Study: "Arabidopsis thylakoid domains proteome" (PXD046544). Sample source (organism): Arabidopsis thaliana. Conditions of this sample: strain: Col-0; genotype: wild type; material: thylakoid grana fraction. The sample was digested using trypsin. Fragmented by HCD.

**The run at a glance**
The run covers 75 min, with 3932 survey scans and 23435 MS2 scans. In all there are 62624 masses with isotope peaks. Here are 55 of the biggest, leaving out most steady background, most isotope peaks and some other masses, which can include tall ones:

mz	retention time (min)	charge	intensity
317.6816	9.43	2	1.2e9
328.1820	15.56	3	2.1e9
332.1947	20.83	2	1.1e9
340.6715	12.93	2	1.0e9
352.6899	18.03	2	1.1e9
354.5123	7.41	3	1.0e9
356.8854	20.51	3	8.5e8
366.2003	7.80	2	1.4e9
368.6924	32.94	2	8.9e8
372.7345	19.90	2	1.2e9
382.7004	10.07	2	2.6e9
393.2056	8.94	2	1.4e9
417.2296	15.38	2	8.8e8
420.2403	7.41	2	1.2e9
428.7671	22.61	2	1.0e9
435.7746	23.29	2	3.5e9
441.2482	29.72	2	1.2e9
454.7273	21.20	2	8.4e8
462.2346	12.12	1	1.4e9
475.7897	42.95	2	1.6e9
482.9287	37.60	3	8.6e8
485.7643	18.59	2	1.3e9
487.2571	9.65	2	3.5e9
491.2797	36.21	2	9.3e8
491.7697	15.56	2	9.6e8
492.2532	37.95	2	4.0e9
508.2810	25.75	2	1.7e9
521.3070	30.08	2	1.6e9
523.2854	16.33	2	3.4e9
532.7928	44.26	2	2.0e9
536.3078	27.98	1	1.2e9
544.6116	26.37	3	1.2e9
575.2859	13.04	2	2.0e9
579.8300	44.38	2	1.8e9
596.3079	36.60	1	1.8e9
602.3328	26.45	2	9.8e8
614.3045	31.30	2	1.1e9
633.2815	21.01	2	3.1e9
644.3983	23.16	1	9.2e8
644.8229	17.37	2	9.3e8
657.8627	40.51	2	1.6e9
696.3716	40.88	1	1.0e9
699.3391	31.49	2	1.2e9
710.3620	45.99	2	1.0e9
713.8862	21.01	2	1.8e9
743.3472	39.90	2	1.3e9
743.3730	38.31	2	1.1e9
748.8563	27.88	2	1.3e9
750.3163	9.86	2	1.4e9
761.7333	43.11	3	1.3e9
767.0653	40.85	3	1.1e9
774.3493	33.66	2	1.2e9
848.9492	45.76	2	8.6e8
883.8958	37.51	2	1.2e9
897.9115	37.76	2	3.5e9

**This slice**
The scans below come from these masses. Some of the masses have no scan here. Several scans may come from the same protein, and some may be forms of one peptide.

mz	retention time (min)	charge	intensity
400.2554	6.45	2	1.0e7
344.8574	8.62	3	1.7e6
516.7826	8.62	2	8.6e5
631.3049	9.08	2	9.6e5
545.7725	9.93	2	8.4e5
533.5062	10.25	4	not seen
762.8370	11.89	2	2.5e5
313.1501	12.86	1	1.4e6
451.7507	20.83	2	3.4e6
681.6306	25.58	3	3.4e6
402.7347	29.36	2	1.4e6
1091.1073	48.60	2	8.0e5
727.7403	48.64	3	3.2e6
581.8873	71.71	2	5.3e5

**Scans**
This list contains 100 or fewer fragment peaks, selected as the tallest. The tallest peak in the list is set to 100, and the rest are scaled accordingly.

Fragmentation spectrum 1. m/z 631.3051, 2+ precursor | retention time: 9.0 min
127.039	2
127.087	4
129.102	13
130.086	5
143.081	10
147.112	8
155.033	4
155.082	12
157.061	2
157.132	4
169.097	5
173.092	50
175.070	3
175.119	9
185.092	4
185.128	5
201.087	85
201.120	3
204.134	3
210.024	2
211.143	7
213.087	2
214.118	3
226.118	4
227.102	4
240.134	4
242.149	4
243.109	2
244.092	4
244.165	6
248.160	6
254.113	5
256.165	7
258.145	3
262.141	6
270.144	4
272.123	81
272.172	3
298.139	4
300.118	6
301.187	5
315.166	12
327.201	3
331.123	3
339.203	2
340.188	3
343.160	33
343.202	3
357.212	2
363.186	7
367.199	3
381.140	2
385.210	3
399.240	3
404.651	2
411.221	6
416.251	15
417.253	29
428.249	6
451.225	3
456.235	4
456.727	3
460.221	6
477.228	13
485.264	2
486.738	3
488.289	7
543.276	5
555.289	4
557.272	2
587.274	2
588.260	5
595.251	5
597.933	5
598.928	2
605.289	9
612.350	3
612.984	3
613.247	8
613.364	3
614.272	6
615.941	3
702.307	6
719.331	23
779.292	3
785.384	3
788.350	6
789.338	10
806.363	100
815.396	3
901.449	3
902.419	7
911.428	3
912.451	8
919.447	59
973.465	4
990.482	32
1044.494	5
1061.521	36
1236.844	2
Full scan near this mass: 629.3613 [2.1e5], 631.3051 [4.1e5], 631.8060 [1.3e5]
Proposed peptide: AEAALSNQNTDK
Match confidence: 99%
From: ALBINO3-like protein 1, chloroplastic (ALB4, Q9FYL3)
Labelled peaks:
806.363	y7
201.087	b2
272.123	b3
919.447	y8
173.092	a2
1061.521	y10
343.160	b4
990.482	y9
719.331	y6
129.102	y1-H2O
477.228	y4
315.166	a4
789.338	y7-NH3
143.081	internal AA
605.289	y5
147.112	y1
363.186	y3
256.165	internal AAL
902.419	y8-NH3
702.307	y6-NH3
788.350	y7-H2O
262.141	y2
254.113	b3-H2O
130.086	y1-NH3
185.128	internal AL
1044.494	y10-NH3
543.276	b6
588.260	y5-NH3
973.465	y9-NH3
157.132	internal AL-CO
785.384	b8
331.123	internal NTD
451.225	y8-H2O²⁺
486.738	y9-H2O²⁺
385.210	internal EAAL
587.274	y5-H2O
243.109	internal NQ

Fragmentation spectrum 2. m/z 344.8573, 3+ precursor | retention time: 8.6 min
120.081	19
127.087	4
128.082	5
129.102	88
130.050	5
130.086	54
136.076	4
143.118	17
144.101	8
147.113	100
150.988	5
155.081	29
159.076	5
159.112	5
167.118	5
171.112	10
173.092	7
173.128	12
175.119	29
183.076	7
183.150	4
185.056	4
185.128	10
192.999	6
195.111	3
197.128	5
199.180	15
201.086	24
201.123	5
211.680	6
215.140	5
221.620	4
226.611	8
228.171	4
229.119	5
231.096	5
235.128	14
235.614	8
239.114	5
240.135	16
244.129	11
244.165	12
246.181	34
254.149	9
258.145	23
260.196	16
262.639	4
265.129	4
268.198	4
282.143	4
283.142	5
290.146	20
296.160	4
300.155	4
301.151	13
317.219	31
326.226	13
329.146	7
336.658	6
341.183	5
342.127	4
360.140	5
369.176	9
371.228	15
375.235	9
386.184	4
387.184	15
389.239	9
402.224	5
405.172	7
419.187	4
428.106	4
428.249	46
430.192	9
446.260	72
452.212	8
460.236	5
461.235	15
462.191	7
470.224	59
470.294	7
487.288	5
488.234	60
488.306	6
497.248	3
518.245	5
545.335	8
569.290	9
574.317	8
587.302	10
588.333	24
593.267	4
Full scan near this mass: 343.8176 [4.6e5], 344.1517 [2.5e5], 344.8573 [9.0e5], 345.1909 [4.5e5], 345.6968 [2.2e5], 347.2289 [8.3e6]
Proposed peptide: KEETVEAVK
Match confidence: 99%
From: Large ribosomal subunit protein uL10c (RPL10, Q9FY50)
Labelled peaks:
147.113	y1
129.102	y1-H2O
446.260	y4
488.234	b4
470.224	b4-H2O
130.086	y1-NH3
428.249	y4-H2O
246.181	y2
317.219	y3
201.086	internal EA
258.145	b2
143.118	internal AV-CO
240.135	b2-H2O
387.184	b3
173.128	internal TV-CO
587.302	b5
171.112	internal AV
369.176	b3-H2O
569.290	b5-H2O
235.614	b4-H2O²⁺
183.076	internal EA-H2O
173.092	internal EA-CO
201.123	internal TV
159.112	y3²⁺
229.119	internal VE
360.140	internal EET
231.096	internal ET
460.236	a4
300.155	internal VEA
342.127	internal EET-H2O
228.171	y2-H2O
282.143	internal VEA-H2O

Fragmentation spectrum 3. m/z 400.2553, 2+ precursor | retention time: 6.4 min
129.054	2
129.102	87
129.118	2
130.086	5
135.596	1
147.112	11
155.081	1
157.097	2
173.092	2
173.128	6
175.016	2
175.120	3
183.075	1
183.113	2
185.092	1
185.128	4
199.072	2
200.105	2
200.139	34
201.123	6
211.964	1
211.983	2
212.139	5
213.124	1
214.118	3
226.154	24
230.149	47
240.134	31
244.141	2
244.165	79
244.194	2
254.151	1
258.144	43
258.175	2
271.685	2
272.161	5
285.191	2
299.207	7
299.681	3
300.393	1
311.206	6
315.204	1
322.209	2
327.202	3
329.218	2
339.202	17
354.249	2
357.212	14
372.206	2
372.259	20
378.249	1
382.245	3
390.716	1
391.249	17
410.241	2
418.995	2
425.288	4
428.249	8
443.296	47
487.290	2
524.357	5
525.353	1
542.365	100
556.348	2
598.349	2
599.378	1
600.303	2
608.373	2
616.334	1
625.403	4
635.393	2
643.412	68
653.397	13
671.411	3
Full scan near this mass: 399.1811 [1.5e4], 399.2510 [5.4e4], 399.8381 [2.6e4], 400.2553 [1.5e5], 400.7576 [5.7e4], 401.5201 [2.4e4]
Proposed peptide: KLDAKPK
Match confidence: 95%
From: Retrotransposon gag domain-containing protein (C24_LOCUS5, A0A5S9RSN7)
Labelled peaks:
129.102	y1-H2O
244.165	y2
443.296	y4
226.154	y2-H2O
372.259	y3
391.249	precursor-H2O²⁺
339.202	b3-H2O
357.212	b3
653.397	b6
147.112	y1
428.249	b4
130.086	y1-NH3
425.288	y4-H2O
625.403	a6
671.411	y6
327.202	b6²⁺
556.348	b5
354.249	y3-H2O
410.241	b4-H2O
329.218	a3

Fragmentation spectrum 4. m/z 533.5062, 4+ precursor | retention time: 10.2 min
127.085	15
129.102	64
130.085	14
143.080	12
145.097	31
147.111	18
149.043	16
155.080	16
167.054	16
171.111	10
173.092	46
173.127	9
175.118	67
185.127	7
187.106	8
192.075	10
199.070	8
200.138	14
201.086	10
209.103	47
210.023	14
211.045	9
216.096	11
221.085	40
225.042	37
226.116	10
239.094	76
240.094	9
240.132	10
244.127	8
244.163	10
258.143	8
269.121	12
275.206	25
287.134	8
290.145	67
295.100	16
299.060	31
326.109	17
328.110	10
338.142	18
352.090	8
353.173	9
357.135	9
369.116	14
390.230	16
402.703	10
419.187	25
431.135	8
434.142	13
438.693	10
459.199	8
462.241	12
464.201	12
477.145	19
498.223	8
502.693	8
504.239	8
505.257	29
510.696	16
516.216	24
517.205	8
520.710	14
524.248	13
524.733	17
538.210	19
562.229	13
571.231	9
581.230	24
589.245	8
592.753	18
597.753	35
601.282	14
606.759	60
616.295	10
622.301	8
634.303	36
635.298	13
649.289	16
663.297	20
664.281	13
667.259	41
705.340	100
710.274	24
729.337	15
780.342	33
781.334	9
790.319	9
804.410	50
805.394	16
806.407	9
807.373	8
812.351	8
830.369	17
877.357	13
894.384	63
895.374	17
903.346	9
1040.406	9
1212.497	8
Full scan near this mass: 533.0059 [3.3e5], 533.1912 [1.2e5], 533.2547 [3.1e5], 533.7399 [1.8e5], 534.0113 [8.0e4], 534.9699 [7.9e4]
Proposed peptide: AHEQDEKSDTAIVAEDDKK as its M+2 isotope
Match confidence: 99%
From: ALBINO3-like protein 1, chloroplastic (ALB4, Q9FYL3)
Labelled peaks:
705.340	y6
129.102	y1-H2O
606.759	b11²⁺
804.410	y7
209.103	b2
634.303	y5
597.753	b11-H2O²⁺
505.257	y4
275.206	y2
581.230	b5
710.274	b6
663.297	b12²⁺
338.142	b3
147.111	y1
390.230	y3
130.085	y1-NH3
520.710	b9²⁺
562.229	b10-H2O²⁺
402.703	y7²⁺
616.295	y5-H2O
353.173	y6²⁺
571.231	b10²⁺
1040.406	b9
1212.497	b11
244.127	y4-H2O²⁺
187.106	y3-NH3²⁺
431.135	internal AEDD

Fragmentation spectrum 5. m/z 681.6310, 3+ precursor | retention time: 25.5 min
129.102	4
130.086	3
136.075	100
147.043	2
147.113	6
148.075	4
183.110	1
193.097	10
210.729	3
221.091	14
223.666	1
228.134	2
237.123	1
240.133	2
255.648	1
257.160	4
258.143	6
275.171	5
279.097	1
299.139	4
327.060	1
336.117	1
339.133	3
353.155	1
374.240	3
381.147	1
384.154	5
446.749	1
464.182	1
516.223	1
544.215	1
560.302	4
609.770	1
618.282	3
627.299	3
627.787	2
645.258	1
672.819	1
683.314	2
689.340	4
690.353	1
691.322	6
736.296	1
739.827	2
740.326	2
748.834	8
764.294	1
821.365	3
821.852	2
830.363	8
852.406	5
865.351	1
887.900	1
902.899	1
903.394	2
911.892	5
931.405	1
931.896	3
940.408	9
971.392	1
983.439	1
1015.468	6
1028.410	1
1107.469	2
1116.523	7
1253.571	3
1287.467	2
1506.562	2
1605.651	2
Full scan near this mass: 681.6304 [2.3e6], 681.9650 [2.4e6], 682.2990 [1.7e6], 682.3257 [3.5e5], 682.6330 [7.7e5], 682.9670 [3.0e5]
Proposed peptide: YGYYDGAHTYYEGEVQK
Match confidence: 99%
From: Photosynthetic NDH subunit of subcomplex B 5, chloroplastic (PNSB5, Q9FG89)
Labelled peaks:
136.075	immonium Y
221.091	b2
193.097	a2
940.408	y16²⁺
830.363	y14²⁺
748.834	y13²⁺
1116.523	y9
691.322	y12²⁺
258.143	y2-NH3
1015.468	y8
147.113	y1
911.892	y15²⁺
384.154	b3
852.406	y7
275.171	y2
129.102	y1-H2O
560.302	y5
257.160	y2-H2O
689.340	y6
931.896	y16-NH3²⁺
374.240	y3
618.282	y10-H2O²⁺
821.365	y14-H2O²⁺
1253.571	y10
130.086	y1-NH3
627.299	y10²⁺
228.134	internal VQ
740.326	y13-NH3²⁺
739.827	y13-H2O²⁺
821.852	y14-NH3²⁺
903.394	y15-NH3²⁺
1028.410	b9
931.405	y16-H2O²⁺
279.097	internal YD
464.182	b8²⁺
902.899	y15-H2O²⁺
336.117	internal YDG

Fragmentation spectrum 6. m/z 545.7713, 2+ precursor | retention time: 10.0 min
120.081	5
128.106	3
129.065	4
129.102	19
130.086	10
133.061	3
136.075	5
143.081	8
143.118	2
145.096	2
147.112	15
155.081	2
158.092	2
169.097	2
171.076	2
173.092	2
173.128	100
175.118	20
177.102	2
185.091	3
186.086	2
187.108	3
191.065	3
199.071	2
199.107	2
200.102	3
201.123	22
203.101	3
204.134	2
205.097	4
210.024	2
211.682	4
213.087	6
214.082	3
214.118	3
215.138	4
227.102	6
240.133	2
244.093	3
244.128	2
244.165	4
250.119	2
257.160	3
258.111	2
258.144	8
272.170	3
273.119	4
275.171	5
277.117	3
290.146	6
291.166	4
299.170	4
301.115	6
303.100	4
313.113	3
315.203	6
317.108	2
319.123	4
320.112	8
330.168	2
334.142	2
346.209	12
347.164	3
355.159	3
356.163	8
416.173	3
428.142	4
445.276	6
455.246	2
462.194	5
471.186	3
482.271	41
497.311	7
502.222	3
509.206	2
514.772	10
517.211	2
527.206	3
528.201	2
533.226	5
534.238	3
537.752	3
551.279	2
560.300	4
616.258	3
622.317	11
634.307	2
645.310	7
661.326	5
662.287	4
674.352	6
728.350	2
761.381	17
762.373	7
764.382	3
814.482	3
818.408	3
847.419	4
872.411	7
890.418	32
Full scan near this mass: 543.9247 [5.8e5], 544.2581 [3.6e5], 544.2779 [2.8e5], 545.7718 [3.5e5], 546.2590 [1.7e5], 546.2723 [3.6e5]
Proposed peptide: SIESNDVAQK
Match confidence: 99%
From: GPI-anchored adhesin-like protein (MRO11.7, Q9FF91)
Labelled peaks:
173.128	a2
890.418	y8
201.123	b2
129.102	y1-H2O
761.381	y7
147.112	y1
346.209	y3
130.086	y1-NH3
258.144	y2-NH3
872.411	y8-H2O
445.276	y4
674.352	y6
275.171	y2
299.170	internal VAQ
560.300	y5
257.160	y2-H2O
330.168	b3
317.108	internal SND

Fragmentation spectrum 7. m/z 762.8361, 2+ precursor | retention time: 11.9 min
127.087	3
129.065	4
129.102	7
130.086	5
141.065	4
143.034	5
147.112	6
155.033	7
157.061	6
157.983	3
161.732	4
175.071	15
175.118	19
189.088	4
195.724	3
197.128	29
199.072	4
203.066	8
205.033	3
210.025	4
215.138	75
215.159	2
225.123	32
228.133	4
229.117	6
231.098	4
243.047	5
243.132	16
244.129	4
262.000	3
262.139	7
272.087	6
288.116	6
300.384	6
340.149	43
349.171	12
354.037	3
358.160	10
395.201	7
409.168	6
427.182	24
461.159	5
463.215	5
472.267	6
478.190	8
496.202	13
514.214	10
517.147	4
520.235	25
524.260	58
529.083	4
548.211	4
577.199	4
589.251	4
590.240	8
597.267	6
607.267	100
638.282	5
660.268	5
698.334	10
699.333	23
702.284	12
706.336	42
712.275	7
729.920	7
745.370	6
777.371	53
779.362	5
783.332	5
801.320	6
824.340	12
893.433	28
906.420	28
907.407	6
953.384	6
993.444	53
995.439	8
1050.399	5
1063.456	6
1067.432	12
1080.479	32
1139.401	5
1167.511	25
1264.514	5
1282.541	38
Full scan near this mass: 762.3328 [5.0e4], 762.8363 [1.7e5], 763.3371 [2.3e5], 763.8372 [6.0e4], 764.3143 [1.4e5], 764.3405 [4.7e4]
Proposed peptide: ELDSSSEAVSGNSDK
Match confidence: 99%
From: Translocase of chloroplast 159, chloroplastic (TOC159, O81283)
Labelled peaks:
607.267	y6
215.138	a2
993.444	y10
777.371	y8
340.149	b3-H2O
706.336	y7
1282.541	y13
225.123	b2-H2O
1080.479	y11
906.420	y9
1167.511	y12
520.235	y5
427.182	b4-H2O
243.132	b2
175.071	internal SS
349.171	y3
514.214	b5-H2O
358.160	b3
203.066	internal DS
590.240	y6-NH3
129.102	y1-H2O
262.139	y2
229.117	internal LD
1063.456	y11-NH3
801.320	b8-H2O
147.112	y1
288.116	internal SEA
157.061	internal SS-H2O
130.086	y1-NH3
463.215	y4
1264.514	y13-H2O
589.251	y6-H2O
244.129	y2-H2O

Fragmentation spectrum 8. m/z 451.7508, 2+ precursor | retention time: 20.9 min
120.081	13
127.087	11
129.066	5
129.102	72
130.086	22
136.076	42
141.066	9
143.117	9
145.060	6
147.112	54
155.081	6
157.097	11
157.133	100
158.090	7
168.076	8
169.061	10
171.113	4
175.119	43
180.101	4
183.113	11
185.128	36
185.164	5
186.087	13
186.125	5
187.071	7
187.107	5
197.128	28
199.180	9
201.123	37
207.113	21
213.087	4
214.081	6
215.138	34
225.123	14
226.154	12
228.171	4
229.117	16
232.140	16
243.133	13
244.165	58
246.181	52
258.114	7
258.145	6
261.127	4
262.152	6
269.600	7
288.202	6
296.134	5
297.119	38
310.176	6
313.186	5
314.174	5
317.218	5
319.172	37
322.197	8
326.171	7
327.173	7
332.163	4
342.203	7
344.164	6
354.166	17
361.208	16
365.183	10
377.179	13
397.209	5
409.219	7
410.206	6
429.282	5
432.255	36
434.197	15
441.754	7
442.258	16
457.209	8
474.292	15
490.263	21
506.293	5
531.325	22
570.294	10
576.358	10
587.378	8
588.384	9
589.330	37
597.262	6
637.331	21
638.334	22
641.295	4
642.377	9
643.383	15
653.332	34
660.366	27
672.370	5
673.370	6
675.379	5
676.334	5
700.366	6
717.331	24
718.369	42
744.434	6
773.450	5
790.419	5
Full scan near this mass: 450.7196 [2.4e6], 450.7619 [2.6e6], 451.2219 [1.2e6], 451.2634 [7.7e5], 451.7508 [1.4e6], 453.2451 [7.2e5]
Proposed peptide: ELEVERK
Match confidence: 95%
From: GPI-anchored adhesin-like protein (MRO11.7, Q9FF91)
Labelled peaks:
129.102	y1-H2O
147.112	y1
432.255	y3
215.138	a2
660.366	y5
531.325	y4
130.086	y1-NH3
354.166	b3-H2O
225.123	b2-H2O
243.133	b2
773.450	y6

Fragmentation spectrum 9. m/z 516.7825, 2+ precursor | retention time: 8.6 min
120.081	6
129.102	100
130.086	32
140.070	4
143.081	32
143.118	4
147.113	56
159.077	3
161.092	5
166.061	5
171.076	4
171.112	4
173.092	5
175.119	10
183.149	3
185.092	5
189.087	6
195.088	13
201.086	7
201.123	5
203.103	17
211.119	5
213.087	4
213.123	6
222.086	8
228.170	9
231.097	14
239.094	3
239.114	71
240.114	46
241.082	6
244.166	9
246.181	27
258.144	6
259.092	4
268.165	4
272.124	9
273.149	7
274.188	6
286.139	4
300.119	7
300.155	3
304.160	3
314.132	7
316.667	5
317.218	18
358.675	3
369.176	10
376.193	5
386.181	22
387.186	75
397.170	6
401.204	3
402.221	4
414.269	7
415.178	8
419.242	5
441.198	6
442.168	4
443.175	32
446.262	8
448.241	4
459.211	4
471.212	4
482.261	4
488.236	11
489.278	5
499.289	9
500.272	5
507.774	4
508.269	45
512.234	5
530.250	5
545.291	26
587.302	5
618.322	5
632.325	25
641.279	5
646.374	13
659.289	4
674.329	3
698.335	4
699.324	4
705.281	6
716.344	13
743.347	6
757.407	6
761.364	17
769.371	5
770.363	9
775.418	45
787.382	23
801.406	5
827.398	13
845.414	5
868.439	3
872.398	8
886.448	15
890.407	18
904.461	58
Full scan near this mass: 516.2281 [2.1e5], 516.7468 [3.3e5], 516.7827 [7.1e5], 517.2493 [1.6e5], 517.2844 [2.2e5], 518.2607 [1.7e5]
Same neutral mass as scan 2, in a different charge state and at about the same time. Recurring here: scan 2's b2, b3, b4, b5, y1, y2, y3 and y4.
Proposed peptide: KEETVEAVK
Match confidence: 99%
From: Large ribosomal subunit protein uL10c (RPL10, Q9FY50)
Labelled peaks:
129.102	y1-H2O
387.186	b3
904.461	y8
147.113	y1
508.269	precursor-NH3²⁺
775.418	y7
130.086	y1-NH3
246.181	y2
787.382	b7
317.218	y3
886.448	b8
646.374	y6
716.344	b6
488.236	b4
369.176	b3-H2O
228.170	y2-H2O
446.262	y4
258.144	b2
757.407	y7-H2O
769.371	b7-H2O
587.302	b5
507.774	precursor-H2O²⁺
699.324	b6-NH3
459.211	internal EETV
471.212	b4-NH3
698.335	b6-H2O
868.439	b8-H2O
358.675	b6²⁺
401.204	internal TVEA
300.155	internal VEA

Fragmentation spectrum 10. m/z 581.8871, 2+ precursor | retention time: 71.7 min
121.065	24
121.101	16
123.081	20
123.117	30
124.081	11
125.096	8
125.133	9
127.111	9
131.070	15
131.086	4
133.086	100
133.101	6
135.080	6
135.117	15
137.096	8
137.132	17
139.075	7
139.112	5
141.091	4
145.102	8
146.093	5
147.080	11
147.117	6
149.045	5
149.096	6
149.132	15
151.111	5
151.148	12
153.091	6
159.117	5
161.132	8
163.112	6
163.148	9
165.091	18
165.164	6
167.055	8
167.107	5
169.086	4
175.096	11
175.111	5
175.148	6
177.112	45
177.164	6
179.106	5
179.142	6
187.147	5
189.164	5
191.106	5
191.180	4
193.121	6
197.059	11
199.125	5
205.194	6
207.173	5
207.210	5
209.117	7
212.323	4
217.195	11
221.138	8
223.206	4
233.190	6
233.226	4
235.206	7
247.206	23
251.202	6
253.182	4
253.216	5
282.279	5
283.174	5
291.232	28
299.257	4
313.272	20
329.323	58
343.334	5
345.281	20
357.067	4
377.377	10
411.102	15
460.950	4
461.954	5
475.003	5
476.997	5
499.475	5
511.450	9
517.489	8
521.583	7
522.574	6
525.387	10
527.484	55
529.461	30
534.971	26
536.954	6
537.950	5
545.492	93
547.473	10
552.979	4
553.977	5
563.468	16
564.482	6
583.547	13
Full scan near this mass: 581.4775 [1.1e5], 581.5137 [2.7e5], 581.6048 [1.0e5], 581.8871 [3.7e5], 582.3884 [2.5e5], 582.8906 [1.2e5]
Proposed peptide: none found

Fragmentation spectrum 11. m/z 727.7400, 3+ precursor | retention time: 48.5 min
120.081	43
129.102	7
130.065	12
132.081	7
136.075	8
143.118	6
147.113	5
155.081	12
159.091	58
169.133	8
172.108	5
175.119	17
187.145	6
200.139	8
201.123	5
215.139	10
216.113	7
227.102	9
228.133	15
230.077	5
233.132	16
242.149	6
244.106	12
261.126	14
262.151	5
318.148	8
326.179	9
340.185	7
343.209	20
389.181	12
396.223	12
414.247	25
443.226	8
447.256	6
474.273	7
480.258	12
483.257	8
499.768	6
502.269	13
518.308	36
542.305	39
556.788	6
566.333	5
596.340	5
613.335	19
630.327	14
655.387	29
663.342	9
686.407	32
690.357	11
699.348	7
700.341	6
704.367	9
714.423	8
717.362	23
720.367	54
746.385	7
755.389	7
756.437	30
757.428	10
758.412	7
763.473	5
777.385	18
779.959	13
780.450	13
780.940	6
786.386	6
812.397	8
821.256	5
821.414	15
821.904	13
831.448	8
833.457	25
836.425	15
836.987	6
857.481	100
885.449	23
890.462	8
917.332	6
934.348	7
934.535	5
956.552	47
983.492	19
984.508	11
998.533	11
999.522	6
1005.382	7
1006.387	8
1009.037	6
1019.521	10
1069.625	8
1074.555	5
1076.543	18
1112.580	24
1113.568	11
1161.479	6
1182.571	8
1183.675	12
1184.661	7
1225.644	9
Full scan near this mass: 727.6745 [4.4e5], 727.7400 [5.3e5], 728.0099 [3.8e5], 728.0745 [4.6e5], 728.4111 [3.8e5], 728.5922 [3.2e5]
Proposed peptide: M[Oxidation]LGALQSPAINLVTTLQAPAR
Match confidence: 99%
From: Large ribosomal subunit protein uL10c (RPL10, Q9FY50)
Labelled peaks:
857.481	y8
956.552	y9
542.305	y5
756.437	y7
655.387	y6
414.247	y4
1112.580	b11
885.449	b9
717.362	b7
343.209	y3
175.119	y1
233.132	a2
630.327	b6
261.126	b2
502.269	b5
389.181	b4
1183.675	y11
396.223	internal PAIN
998.533	b10
326.179	y3-NH3
1069.625	y10
318.148	b3
699.348	b7-H2O
474.273	a5
242.149	internal LGA
700.341	b7-NH3
566.333	b6-CH4SO
934.535	b10-CH4SO
172.108	y3²⁺

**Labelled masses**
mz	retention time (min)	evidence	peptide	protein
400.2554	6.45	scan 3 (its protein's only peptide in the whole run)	KLDAKPK	Retrotransposon gag domain-containing protein (A0A5S9RSN7) (rests on one peptide)
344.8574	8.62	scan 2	KEETVEAVK	RPL10
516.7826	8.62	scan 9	KEETVEAVK	RPL10
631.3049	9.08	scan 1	AEAALSNQNTDK	ALB4
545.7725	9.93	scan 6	SIESNDVAQK	MRO11.7
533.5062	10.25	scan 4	AHEQDEKSDTAIVAEDDKK as its M+2 isotope	ALB4
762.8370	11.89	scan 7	ELDSSSEAVSGNSDK	TOC159
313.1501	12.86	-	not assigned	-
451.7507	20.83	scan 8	ELEVERK	MRO11.7
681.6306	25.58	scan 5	YGYYDGAHTYYEGEVQK	PNSB5
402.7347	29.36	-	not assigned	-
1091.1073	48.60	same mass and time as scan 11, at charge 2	M[Oxidation]LGALQSPAINLVTTLQAPAR	RPL10
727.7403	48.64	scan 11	M[Oxidation]LGALQSPAINLVTTLQAPAR	RPL10
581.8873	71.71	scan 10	not assigned	-

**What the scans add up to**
- Scans 1 and 4: 2 peptides of ALBINO3-like protein 1, chloroplastic (ALB4, Q9FYL3). These scans cover residues 420-450 of its 499 residues.
- Scans 2, 9 and 11: 2 peptides of Large ribosomal subunit protein uL10c (RPL10, Q9FY50). These scans cover residues 48-56 and 181-201 of its 220 residues.
- Scans 6 and 8: 2 peptides of GPI-anchored adhesin-like protein (MRO11.7, Q9FF91). These scans cover residues 163-172 and 772-778 of its 946 residues.